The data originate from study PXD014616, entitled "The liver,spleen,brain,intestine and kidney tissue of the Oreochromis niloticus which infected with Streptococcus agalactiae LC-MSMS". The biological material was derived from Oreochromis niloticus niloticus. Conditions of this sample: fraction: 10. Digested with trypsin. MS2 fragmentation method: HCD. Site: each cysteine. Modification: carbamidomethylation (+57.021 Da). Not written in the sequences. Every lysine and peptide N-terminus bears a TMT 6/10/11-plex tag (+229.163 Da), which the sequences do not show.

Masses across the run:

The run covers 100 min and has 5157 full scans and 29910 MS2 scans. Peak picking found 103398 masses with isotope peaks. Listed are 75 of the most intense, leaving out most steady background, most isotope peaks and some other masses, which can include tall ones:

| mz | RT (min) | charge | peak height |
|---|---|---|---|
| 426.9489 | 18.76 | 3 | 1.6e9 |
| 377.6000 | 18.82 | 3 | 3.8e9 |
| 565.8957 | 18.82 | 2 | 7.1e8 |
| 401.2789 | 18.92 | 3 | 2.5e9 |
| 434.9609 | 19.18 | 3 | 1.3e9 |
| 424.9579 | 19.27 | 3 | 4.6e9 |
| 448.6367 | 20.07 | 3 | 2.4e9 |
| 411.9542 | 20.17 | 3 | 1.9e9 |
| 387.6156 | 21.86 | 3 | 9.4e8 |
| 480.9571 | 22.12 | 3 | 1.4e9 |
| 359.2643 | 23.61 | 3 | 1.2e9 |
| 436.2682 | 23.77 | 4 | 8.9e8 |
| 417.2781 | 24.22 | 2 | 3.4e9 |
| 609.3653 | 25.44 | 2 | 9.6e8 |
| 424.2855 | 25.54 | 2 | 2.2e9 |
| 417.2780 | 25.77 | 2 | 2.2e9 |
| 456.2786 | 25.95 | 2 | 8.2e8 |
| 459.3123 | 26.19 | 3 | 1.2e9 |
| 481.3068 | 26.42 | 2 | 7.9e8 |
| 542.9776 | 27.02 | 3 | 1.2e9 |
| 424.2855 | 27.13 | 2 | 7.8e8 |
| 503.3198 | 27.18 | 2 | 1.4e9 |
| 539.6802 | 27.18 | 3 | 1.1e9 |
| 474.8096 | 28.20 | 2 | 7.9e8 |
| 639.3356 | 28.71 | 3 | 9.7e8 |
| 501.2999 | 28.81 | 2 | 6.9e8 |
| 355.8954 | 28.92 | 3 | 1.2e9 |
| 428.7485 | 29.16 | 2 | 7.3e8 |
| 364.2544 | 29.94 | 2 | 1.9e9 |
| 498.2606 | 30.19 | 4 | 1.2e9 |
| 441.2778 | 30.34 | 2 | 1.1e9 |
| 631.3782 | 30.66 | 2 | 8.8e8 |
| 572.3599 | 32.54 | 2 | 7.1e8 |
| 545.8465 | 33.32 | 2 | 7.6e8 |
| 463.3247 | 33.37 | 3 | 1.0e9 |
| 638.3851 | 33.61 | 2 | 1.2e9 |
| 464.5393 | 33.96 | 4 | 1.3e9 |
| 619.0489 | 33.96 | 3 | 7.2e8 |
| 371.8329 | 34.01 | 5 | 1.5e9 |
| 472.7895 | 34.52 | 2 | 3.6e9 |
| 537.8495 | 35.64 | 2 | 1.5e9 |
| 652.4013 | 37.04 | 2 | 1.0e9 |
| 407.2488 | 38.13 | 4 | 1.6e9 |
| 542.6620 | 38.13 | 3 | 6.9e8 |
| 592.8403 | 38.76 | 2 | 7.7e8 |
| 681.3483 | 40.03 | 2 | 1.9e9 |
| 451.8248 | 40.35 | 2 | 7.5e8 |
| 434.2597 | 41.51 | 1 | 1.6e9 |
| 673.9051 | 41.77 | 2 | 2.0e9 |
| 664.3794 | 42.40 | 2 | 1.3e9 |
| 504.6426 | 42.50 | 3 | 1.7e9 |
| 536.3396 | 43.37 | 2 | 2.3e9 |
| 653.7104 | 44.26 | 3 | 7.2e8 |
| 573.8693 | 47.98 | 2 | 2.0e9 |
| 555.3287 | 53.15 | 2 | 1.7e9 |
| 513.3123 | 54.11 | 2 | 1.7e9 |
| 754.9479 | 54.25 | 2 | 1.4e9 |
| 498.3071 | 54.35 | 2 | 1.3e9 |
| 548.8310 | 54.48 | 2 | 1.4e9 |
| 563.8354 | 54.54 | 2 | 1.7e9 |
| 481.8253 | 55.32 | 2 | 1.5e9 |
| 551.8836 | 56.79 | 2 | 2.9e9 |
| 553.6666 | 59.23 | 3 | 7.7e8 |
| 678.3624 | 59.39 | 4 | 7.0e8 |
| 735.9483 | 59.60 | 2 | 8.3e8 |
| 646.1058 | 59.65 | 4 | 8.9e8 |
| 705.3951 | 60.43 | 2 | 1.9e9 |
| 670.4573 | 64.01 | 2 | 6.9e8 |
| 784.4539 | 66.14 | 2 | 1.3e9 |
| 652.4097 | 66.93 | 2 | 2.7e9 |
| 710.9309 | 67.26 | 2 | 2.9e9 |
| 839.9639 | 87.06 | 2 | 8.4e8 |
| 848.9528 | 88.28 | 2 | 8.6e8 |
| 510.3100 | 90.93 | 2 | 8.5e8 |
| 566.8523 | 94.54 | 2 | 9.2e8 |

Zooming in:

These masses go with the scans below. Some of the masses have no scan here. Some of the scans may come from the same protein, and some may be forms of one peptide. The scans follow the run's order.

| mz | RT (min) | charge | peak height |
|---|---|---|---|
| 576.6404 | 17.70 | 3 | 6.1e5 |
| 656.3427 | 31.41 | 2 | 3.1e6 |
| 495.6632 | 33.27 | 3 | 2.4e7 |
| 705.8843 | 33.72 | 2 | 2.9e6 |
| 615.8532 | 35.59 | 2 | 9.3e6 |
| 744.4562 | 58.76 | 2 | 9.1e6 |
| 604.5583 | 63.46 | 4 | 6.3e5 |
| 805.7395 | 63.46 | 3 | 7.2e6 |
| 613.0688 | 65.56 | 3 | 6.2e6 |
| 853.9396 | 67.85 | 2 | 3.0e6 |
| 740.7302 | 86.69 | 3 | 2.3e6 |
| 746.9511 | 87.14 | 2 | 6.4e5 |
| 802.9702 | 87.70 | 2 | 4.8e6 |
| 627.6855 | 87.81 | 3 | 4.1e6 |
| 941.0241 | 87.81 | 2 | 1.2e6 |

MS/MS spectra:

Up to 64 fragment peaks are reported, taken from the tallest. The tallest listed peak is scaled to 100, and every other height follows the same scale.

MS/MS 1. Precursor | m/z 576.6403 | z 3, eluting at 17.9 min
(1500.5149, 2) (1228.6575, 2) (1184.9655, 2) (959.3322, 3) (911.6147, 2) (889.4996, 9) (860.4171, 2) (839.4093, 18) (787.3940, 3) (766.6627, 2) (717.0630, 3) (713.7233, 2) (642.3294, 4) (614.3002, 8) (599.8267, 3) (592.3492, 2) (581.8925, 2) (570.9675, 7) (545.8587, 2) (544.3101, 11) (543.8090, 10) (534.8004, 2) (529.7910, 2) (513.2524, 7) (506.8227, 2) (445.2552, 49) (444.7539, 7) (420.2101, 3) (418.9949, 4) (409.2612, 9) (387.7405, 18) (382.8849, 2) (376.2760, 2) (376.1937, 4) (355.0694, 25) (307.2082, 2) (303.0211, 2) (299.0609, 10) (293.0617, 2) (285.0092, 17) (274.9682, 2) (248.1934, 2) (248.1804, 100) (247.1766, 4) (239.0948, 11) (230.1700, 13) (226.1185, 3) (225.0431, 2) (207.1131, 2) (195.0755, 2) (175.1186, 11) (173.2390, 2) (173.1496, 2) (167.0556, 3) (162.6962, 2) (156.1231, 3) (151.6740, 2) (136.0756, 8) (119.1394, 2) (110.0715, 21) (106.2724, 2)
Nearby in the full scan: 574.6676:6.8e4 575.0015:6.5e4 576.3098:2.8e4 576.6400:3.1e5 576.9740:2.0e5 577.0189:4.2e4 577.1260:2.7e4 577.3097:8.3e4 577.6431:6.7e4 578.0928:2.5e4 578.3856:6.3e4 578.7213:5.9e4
Proposed sequence: unassigned

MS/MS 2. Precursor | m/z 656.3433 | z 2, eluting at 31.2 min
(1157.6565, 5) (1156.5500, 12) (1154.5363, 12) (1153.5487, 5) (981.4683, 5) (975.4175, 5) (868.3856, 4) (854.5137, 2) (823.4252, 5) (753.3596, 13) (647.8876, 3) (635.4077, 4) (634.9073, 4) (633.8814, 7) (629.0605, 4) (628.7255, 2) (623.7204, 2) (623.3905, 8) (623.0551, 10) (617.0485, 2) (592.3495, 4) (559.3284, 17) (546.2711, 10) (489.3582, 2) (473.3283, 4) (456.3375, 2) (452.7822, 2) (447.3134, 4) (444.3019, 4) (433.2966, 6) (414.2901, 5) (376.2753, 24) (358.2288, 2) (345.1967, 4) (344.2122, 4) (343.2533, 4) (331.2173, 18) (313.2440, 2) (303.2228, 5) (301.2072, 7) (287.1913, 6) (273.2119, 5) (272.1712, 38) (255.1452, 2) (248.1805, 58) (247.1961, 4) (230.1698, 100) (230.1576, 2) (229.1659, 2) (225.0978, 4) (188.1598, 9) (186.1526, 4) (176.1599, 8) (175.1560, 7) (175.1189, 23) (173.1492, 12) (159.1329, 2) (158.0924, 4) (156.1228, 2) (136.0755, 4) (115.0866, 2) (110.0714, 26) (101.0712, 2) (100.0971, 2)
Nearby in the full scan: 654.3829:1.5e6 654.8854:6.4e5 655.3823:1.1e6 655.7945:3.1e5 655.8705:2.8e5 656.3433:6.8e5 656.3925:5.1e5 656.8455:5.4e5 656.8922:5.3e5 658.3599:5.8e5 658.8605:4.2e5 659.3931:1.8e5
Proposed sequence: TLDCCGK
Probability: 95%
From: Tetraspanin (LOC100691891, I3JNF5)
Interpreted peaks: intact tag 230.1698, y1 376.2753, b1 331.2173, b3 559.3284, y4 753.3596, y2 433.2966, a1 303.2228, y6 981.4683, b2 444.3019, y5 868.3856

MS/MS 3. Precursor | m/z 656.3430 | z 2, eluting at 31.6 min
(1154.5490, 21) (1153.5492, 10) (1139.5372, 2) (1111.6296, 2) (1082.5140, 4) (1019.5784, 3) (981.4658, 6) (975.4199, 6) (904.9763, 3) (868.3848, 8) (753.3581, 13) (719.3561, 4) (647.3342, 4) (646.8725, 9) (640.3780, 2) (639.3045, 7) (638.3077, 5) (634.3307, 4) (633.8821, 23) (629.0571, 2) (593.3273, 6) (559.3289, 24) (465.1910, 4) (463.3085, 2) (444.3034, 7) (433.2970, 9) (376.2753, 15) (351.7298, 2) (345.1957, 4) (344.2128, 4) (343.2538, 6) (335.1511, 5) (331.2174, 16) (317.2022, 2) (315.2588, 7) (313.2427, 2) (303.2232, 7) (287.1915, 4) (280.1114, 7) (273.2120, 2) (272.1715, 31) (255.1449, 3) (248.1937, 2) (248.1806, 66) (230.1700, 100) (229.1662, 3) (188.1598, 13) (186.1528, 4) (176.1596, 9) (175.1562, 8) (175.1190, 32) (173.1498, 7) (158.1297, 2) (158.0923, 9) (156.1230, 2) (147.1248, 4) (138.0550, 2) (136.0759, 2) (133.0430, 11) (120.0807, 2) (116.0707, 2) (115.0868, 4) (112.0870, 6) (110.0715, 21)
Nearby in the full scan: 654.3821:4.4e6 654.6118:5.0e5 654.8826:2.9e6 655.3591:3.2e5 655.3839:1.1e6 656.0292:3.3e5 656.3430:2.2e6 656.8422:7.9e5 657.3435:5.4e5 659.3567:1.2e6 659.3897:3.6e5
Same precursor as scan 2 and at about the same time. Recurring here: scan 2's b1, b2, b3, y1, y2, y4, y5 and y6.
Proposed sequence: TLDCCGK
Probability: 99%
From: Tetraspanin (LOC100691891, I3JNF5)
Interpreted peaks: intact tag 230.1700, b3 559.3289, b1 331.2174, y1 376.2753, y4 753.3581, immonium C(cam) 133.0430, y2 433.2970, y5 868.3848, b2 444.3034, a1 303.2232, y3 593.3273, y6 981.4658, precursor-18(2+) 647.3342, b4 719.3561

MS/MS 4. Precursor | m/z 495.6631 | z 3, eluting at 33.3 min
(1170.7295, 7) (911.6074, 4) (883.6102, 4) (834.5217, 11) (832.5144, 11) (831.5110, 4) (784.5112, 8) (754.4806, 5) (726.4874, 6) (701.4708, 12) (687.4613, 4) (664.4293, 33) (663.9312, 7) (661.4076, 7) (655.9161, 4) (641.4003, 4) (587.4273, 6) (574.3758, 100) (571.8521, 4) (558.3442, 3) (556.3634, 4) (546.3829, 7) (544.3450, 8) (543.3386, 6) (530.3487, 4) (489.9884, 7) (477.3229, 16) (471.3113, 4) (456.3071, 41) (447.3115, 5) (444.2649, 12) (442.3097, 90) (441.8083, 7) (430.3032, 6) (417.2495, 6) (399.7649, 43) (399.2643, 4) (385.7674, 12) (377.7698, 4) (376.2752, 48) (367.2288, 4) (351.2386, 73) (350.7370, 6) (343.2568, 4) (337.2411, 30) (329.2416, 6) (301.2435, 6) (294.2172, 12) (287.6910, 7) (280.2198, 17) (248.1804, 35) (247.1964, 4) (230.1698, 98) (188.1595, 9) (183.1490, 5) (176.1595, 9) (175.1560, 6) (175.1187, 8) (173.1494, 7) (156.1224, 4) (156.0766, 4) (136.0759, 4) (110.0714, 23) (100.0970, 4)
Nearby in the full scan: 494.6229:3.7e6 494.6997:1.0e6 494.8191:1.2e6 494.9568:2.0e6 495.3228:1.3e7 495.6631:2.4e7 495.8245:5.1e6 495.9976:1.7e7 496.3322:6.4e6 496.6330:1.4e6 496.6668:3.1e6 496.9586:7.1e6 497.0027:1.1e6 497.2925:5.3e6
Proposed sequence: KNPLPTK
Probability: 99%
From: Thymosin beta (A0A669EI04)
Interpreted peaks: y3 574.3758, intact tag 230.1698, b2(2+) 351.2386, y1 376.2752, b3(2+) 399.7649, b4(2+) 456.3071, y2 477.3229, b2 701.4708, b1(2+) 294.2172, y5 784.5112, precursor-17(3+) 489.9884, y3(2+) 287.6910, b1 587.4273, b4 911.6074, a4 883.6102, y4 687.4613, y3-18 556.3634

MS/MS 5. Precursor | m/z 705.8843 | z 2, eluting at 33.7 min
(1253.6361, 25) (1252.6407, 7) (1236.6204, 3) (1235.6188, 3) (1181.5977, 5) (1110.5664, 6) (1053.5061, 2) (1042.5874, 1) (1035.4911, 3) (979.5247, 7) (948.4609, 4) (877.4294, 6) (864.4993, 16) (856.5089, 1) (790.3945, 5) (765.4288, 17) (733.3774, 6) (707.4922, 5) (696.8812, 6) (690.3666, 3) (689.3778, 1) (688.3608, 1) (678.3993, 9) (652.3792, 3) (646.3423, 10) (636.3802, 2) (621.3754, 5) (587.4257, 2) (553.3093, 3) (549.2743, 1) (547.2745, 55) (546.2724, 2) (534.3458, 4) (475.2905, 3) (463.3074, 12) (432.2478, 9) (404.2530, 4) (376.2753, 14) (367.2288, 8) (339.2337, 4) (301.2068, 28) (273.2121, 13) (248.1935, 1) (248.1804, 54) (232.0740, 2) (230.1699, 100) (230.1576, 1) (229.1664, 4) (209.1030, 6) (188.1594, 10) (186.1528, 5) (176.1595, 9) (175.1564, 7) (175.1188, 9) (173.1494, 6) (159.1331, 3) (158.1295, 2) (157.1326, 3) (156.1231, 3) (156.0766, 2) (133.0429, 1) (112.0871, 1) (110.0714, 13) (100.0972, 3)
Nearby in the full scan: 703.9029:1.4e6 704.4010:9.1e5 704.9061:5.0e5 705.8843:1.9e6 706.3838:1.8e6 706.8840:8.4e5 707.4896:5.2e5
Proposed sequence: AMDVSGSASK
Probability: 99%
From: Tetraspanin (LOC100691891, I3JNF5)
Interpreted peaks: intact tag 230.1699, b3 547.2745, b1 301.2068, y6 765.4288, y7 864.4993, y1 376.2753, a1 273.2121, y2 463.3074, b4 646.3423, y5 678.3993, b2 432.2478, y8 979.5247, b5 733.3774, b7 877.4294, y9 1110.5664, precursor-18(2+) 696.8812, y4 621.3754, b6 790.3945, y3 534.3458, b8 948.4609, a2 404.2530, b9 1035.4911

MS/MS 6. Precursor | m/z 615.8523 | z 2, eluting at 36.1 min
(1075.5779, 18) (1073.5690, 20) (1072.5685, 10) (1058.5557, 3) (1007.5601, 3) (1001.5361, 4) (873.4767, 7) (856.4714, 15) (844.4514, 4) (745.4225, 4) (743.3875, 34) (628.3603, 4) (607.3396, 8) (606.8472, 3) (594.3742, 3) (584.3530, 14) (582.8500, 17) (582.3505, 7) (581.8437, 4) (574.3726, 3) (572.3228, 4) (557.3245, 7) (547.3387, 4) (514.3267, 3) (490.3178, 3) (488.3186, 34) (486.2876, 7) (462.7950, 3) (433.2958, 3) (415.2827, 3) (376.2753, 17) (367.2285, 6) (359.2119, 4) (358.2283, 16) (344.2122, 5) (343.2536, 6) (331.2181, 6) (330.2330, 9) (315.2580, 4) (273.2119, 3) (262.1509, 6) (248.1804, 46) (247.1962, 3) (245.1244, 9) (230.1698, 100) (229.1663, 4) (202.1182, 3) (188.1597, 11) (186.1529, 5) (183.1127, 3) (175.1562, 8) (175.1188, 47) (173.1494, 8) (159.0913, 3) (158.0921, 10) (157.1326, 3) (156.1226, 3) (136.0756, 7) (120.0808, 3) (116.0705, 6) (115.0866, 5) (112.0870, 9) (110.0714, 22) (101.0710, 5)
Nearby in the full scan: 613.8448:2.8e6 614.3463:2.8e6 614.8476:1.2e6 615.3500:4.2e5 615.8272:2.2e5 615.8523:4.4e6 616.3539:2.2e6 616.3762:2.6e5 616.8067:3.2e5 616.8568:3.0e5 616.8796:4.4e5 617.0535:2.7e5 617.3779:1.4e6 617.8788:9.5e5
Proposed sequence: QQAADLISR
Probability: 99%
From: Splicing factor 3B subunit 1 (SF3B1, I3K862)
Interpreted peaks: intact tag 230.1698, y1 175.1188, y4 488.3186, b5 743.3875, b1 358.2283, b6 856.4714, y1-17 158.0921, y2-17 245.1244, immonium R-17 112.0870, a1 330.2330, precursor-17(2+) 607.3396, b3 557.3245, b2 486.2876, y8 873.4767, y2 262.1509, immonium Q 101.0710, y7 745.4225, b4 628.3603, precursor-18(2+) 606.8472

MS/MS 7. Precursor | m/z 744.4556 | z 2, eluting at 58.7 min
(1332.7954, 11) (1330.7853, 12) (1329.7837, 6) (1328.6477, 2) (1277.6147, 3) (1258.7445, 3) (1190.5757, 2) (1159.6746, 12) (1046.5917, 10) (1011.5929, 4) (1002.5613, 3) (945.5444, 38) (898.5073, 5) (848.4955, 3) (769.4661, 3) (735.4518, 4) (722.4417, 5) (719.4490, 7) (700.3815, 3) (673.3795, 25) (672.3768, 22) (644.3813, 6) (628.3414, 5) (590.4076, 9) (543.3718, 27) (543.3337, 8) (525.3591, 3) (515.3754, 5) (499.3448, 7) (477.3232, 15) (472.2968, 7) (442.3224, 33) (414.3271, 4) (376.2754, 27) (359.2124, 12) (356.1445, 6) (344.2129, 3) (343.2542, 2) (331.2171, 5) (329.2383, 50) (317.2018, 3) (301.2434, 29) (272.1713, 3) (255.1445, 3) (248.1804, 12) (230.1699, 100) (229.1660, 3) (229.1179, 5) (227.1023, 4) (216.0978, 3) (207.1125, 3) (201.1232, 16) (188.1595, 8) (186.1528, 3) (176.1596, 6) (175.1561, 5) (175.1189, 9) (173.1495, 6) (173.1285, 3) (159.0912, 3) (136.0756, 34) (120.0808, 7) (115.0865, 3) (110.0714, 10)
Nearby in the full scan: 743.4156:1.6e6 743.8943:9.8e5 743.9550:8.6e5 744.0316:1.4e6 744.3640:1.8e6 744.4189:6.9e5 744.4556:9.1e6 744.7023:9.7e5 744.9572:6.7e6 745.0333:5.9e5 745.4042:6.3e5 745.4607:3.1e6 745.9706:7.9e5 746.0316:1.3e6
Proposed sequence: VLTPEELTK
Probability: 99%
From: Arginine--tRNA ligase, cytoplasmic (RARS1, A0A669DLA4)
Interpreted peaks: intact tag 230.1699, b1 329.2383, y6 945.5444, b2 442.3224, a1 301.2434, y1 376.2754, b3 543.3718, y2 477.3232, y8 1159.6746, y7 1046.5917, y3 590.4076, y4 719.4490, int(PEE) 356.1445, a3 515.3754, b6 898.5073, precursor-18(2+) 735.4518, int(PE) 227.1023, b7 1011.5929, a2 414.3271, b3-18 525.3591, y5 848.4955, b5 769.4661

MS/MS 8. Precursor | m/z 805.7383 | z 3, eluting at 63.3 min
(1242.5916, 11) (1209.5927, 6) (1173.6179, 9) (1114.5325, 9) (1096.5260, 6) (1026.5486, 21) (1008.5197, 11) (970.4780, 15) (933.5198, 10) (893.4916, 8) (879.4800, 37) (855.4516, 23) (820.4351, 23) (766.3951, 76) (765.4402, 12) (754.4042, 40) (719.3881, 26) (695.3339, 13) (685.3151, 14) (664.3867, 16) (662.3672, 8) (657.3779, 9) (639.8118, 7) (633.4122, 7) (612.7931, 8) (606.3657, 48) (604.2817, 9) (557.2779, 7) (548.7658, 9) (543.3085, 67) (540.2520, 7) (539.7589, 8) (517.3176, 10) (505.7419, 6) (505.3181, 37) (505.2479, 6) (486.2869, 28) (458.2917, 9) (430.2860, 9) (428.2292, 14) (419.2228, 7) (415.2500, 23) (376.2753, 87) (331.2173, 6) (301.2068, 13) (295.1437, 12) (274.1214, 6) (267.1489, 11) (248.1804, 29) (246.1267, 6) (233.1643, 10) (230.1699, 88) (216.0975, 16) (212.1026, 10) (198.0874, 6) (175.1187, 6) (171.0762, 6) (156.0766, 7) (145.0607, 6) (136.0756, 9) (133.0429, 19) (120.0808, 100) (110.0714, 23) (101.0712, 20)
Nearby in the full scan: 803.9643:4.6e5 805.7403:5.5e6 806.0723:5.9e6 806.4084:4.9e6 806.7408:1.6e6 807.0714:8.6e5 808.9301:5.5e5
Proposed sequence: TVSFTQDSNCLLTGGNDK
Probability: 90%
From: Serine-threonine kinase receptor-associated protein (STRAP, I3K4L5)
Interpreted peaks: immonium F 120.0808, intact tag 230.1699, y1 376.2753, y5 719.3881, y6 820.4351, immonium Q 101.0712, immonium C(cam) 133.0429, b4 664.3867, int(TGG) 216.0975, b5 765.4402, b7 1008.5197, b3 517.3176, y7 933.5198, b2 430.2860, b6 893.4916, y4 662.3672, b1 331.2173, b9 1209.5927, int(TGG-18) 198.0874

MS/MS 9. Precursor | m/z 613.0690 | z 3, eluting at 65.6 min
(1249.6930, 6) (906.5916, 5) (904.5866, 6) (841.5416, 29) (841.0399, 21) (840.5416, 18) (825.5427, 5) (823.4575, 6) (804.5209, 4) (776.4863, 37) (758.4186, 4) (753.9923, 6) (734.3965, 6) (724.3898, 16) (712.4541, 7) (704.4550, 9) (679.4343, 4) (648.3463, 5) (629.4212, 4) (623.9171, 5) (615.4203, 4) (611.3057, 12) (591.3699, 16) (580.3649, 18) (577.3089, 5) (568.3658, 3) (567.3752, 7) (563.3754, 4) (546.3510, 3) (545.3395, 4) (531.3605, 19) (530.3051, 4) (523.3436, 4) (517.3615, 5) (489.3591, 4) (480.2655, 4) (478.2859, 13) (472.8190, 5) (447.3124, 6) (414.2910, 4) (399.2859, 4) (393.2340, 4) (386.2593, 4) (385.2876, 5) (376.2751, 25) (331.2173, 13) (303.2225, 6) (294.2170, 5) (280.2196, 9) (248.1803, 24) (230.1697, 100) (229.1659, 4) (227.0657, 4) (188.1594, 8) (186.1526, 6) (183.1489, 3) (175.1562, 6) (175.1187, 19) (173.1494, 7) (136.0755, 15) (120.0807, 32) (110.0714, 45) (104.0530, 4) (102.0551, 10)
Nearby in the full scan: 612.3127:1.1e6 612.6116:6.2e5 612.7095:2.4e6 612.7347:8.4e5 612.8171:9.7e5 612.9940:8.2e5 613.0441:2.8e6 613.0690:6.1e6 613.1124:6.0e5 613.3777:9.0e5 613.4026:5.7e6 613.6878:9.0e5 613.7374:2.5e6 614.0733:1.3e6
Proposed sequence: TFIIKPVGFK
Probability: 99%
From: Integrin beta (ITGB3, A0A669DNM6)
Interpreted peaks: intact tag 230.1697, y5 776.4863, immonium F 120.0807, y1 376.2751, b5(2+) 531.3605, y3 580.3649, b3 591.3699, b1 331.2173, b2 478.2859, b4 704.4550, y6(2+) 567.3752, a1 303.2225, y9(2+) 753.9923, y7(2+) 623.9171, a3 563.3754, b7(2+) 629.4212, y2 523.3436, y4 679.4343

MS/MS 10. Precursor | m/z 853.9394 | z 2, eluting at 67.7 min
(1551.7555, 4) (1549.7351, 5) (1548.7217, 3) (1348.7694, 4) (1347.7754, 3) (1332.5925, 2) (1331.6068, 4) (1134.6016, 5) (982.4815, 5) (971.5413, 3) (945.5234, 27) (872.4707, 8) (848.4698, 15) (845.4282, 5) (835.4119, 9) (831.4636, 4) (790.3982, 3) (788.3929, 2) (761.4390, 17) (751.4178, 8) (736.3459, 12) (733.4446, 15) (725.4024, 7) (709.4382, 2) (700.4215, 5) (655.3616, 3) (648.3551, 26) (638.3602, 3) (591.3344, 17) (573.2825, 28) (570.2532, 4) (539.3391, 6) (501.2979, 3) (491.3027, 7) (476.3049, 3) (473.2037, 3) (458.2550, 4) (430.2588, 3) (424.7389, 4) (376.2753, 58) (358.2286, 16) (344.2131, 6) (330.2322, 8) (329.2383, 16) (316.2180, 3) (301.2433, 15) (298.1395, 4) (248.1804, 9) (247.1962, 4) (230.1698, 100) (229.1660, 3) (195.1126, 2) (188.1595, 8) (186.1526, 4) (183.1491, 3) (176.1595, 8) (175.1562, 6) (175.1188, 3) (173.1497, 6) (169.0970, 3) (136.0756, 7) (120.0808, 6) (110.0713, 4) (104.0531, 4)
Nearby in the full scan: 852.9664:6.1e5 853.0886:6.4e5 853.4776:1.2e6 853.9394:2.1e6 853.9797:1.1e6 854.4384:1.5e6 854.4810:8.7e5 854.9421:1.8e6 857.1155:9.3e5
Proposed sequence: NNDYVFSFDK
Probability: 99%
From: Arginine--tRNA ligase, cytoplasmic (RARS1, A0A669DLA4)
Interpreted peaks: intact tag 230.1698, y1 376.2753, b3 573.2825, b4 736.3459, b5 835.4119, y5 872.4707, y2 491.3027, immonium Y 136.0756, y4 725.4024, b1 344.2131, immonium F 120.0808, b6 982.4815, y7 1134.6016, precursor-17(2+) 845.4282, b9 1331.6068, b2 458.2550, a1 316.2180, y6 971.5413, a2 430.2588
Likely co-fragmented peptide: VFDGIPPPYDK (2+), giving b2 476.3049, b3 591.3344, b4 648.3551, y4 751.4178, b5 761.4390, y5 848.4698, y6 945.5234

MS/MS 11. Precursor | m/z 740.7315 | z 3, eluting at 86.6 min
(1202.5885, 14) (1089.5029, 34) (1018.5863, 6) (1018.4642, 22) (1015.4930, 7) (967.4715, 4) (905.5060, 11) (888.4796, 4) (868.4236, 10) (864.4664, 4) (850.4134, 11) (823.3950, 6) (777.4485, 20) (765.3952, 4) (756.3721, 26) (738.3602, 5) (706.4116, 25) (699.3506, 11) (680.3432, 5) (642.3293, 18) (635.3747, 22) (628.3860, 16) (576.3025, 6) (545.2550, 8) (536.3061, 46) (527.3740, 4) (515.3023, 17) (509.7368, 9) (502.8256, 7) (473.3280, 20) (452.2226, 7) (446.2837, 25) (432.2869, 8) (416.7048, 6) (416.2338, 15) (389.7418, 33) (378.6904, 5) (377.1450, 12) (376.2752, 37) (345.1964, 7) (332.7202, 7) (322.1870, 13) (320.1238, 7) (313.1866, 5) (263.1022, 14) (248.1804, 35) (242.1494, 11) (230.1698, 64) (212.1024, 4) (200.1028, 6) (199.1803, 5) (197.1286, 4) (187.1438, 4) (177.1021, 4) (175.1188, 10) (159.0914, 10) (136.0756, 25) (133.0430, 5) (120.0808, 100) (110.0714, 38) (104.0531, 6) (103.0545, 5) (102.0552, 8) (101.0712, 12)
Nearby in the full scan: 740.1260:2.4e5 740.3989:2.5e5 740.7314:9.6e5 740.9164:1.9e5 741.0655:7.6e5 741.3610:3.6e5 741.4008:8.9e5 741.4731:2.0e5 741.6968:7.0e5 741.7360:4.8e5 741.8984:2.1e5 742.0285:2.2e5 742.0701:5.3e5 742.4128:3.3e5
Proposed sequence: DAPEGGFDAIIQAAVCK
Probability: 85%
Alternatives: DAPEGGFDAILQAAVCK (15%)
The I/L forms fit the peaks equally well.
From: Integrin beta (ITGB3, A0A669DNM6)
Interpreted peaks for the first candidate: immonium F 120.0808, intact tag 230.1698, y2 536.3061, y1 376.2752, b9 1089.5029, b6 756.3721, y4 706.4116, y3 635.3747, b8 1018.4642, y5 777.4485, b4 642.3293, b2 416.2338, b10 1202.5885, int(FD) 263.1022, immonium Q 101.0712, int(GGFD) 377.1450, int(IQ) 242.1494, b5 699.3506, y6 905.5060, immonium E 102.0552, int(GFD) 320.1238, b1 345.1964, int(QA) 200.1028, y7 1018.5863, int(IQA) 313.1866, b6-18 738.3602, immonium C(cam) 133.0430, y6-17 888.4796

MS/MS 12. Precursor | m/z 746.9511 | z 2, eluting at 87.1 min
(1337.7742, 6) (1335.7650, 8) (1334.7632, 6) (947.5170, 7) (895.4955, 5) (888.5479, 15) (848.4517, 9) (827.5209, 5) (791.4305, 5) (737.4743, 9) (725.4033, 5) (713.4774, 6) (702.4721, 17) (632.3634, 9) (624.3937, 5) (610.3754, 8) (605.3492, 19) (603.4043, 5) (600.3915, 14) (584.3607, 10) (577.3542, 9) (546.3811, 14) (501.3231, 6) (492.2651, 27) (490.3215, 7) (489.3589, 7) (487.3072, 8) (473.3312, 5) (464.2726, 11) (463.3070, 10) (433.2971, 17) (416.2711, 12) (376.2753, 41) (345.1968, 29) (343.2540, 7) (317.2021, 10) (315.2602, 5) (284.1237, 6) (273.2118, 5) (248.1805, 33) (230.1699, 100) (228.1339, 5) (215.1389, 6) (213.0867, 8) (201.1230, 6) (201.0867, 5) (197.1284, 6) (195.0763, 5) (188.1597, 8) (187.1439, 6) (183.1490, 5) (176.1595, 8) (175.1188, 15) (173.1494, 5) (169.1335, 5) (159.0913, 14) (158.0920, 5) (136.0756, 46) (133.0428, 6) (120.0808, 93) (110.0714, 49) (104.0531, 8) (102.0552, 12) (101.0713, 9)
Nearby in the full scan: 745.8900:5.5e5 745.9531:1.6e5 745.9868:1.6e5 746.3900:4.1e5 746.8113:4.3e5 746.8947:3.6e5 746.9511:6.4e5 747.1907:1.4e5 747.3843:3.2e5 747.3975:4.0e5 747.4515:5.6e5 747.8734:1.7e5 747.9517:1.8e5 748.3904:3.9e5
Proposed sequence: DFIWGVLGK
Probability: 99%
From: Protein kinase C eta type (PRKCE, I3IZ70)
Interpreted peaks: intact tag 230.1699, immonium F 120.0808, y1 376.2753, b1 345.1968, b2 492.2651, b3 605.3492, y2 433.2971, y5 702.4721, y6 888.5479, immonium W 159.0913, y3 546.3811, y2-17 416.2711, a2 464.2726, a1 317.2021, a3 577.3542, b5 848.4517, b6 947.5170, y7(2+) 501.3231, b4 791.4305

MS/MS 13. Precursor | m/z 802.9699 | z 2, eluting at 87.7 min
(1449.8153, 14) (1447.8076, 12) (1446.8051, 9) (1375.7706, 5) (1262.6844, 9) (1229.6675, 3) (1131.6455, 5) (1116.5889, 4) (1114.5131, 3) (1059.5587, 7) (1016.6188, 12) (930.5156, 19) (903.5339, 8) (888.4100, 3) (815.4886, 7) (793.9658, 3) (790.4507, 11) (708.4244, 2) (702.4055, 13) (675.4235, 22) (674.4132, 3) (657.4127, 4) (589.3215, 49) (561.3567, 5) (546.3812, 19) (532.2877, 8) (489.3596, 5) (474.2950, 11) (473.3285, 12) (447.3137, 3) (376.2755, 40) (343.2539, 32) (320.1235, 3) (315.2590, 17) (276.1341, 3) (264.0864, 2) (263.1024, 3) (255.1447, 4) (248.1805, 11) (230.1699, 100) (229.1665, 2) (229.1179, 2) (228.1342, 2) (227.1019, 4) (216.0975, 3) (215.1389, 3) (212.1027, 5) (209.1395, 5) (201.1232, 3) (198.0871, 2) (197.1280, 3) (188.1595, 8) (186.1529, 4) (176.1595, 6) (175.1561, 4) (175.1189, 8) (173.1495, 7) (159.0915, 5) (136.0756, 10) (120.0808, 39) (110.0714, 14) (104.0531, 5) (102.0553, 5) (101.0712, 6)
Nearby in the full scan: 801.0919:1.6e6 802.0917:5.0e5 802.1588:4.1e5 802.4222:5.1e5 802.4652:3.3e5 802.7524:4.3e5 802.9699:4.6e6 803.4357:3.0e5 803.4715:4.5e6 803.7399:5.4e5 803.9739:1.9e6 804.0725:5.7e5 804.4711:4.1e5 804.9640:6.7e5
Proposed sequence: LMDLLDEGLK
Probability: 99%
From: Arginine--tRNA ligase, cytoplasmic (RARS1, A0A669DLA4)
Interpreted peaks: intact tag 230.1699, b3 589.3215, y1 376.2755, b1 343.2539, y4 675.4235, y3 546.3812, b6 930.5156, a1 315.2590, b4 702.4055, y7 1016.6188, y5 790.4507, b2 474.2950, y9 1262.6844, y6 903.5339, b5 815.4886, b7 1059.5587, immonium E 102.0553, y8 1131.6455, y2 489.3596, immonium M 104.0531, y4-18 657.4127, b8 1116.5889, int(DL-28) 201.1232, b9 1229.6675, precursor-18(2+) 793.9658, a4 674.4132, int(DL) 229.1179

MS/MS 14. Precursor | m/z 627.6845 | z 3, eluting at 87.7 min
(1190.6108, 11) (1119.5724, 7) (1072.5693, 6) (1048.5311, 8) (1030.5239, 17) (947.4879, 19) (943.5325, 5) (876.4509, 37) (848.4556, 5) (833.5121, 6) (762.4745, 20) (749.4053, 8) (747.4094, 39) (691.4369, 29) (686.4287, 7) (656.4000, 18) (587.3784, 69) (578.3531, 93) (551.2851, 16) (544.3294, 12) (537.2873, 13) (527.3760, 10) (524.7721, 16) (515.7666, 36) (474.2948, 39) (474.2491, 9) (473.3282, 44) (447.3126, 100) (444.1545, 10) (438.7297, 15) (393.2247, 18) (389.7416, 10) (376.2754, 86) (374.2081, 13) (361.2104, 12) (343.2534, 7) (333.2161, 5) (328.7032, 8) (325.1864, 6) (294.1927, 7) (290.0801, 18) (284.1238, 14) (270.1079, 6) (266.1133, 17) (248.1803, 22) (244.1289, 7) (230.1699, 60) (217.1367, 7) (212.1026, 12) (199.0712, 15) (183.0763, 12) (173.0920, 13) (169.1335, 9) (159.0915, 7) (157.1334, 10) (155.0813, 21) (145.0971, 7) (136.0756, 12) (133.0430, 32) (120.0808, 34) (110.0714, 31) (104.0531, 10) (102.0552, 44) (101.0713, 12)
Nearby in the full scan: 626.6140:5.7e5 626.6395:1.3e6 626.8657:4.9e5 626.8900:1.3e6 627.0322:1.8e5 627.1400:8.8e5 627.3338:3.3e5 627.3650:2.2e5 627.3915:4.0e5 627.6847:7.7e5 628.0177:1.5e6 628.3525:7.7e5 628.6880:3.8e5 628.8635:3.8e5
Proposed sequence: MLLCEATAAIMAK
Probability: 99%
From: Arginine--tRNA ligase, cytoplasmic (RARS1, A0A669DLA4)
Interpreted peaks: y2 447.3126, y3 578.3531, y1 376.2754, b3 587.3784, intact tag 230.1699, immonium E 102.0552, b2 474.2948, b4 747.4094, b5 876.4509, immonium C(cam) 133.0430, y4 691.4369, int(AT-18) 155.0813, y5 762.4745, b6 947.4879, int(CE) 290.0801, b7-18 1030.5239, int(AT) 173.0920, b1 361.2104, b9 1190.6108, immonium M 104.0531, b7 1048.5311, int(AT-28) 145.0971, int(ATA) 244.1289, b8 1119.5724, y6 833.5121, a1 333.2161, a5 848.4556

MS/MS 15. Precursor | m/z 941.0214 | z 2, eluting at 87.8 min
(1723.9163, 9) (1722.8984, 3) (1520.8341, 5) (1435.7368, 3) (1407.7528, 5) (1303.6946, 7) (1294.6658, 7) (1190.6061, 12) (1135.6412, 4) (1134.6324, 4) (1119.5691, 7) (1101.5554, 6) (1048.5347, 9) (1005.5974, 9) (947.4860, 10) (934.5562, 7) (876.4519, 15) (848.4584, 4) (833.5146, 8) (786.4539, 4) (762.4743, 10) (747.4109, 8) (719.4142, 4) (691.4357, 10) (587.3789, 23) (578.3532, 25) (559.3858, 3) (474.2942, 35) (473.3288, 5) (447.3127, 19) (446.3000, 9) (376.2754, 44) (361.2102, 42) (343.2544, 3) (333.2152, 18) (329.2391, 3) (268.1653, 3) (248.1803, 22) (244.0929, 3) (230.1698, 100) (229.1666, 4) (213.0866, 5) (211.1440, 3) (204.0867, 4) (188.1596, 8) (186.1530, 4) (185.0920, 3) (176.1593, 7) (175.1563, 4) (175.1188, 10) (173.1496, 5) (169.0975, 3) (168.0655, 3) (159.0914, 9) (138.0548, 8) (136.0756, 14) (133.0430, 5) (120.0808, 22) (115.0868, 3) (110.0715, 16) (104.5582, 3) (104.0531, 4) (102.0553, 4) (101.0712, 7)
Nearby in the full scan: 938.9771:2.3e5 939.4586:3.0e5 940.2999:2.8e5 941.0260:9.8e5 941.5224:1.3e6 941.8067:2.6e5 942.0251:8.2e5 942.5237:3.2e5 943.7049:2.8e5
The same neutral mass as scan 14, in a different charge state and at about the same time. Shared peaks include that scan's b8, b9, y1, y2, y3, y4, y5 and y6.
Proposed sequence: MLLCEATAAIMAK
Probability: 99%
From: Arginine--tRNA ligase, cytoplasmic (RARS1, A0A669DLA4)
Interpreted peaks: intact tag 230.1698, y1 376.2754, b1 361.2102, b2 474.2942, y3 578.3532, b3 587.3789, y2 447.3127, a1 333.2152, b5 876.4519, b9 1190.6061, y4 691.4357, b6 947.4860, y5 762.4743, b7 1048.5347, y8 1005.5974, a2 446.3000, y6 833.5146, b4 747.4109, b8 1119.5691, y7 934.5562, b10 1303.6946, y10 1294.6658, b8-18 1101.5554, y11 1407.7528, y12 1520.8341, immonium C(cam) 133.0430, immonium E 102.0553, a5 848.4584, immonium M 104.0531, y9 M+1 1135.6412, a4 719.4142, y9 1134.6324, a3 559.3858

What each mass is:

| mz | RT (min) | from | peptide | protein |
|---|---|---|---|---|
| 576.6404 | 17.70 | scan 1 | unassigned | - |
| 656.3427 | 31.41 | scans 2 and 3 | TLDCCGK | Tetraspanin (I3JNF5) |
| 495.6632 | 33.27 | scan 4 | KNPLPTK | Thymosin beta (A0A669EI04) |
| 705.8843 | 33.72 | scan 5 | AMDVSGSASK | Tetraspanin (I3JNF5) |
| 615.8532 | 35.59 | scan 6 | QQAADLISR | SF3B1 |
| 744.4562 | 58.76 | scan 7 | VLTPEELTK | RARS1 |
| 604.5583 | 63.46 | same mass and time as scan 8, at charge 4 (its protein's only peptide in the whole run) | TVSFTQDSNCLLTGGNDK | STRAP (rests on one peptide) |
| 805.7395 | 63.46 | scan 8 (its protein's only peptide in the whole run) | TVSFTQDSNCLLTGGNDK | STRAP (rests on one peptide) |
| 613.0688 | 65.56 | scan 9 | TFIIKPVGFK | ITGB3 |
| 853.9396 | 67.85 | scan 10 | NNDYVFSFDK | RARS1 |
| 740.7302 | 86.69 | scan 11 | DAPEGGFDAIIQAAVCK | ITGB3 |
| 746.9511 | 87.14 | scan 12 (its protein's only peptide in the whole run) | DFIWGVLGK | PRKCE (rests on one peptide) |
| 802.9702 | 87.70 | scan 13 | LMDLLDEGLK | RARS1 |
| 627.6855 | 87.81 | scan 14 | MLLCEATAAIMAK | RARS1 |
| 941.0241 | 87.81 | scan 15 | MLLCEATAAIMAK | RARS1 |

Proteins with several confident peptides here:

- Scans 2, 3 and 5: 2 peptides of Tetraspanin (LOC100691891, I3JNF5). These scans cover residues 134-143 and 156-162 of its 239 residues.
- Scans 7, 10, 13, 14 and 15: 4 peptides of Arginine--tRNA ligase, cytoplasmic (RARS1, A0A669DLA4). These scans cover residues 463-472, 486-494, 514-523 and 636-648 of its 661 residues.
- Scans 9 and 11: 2 peptides of Integrin beta (ITGB3, A0A669DNM6). These scans cover residues 236-252 and 432-441 of its 844 residues.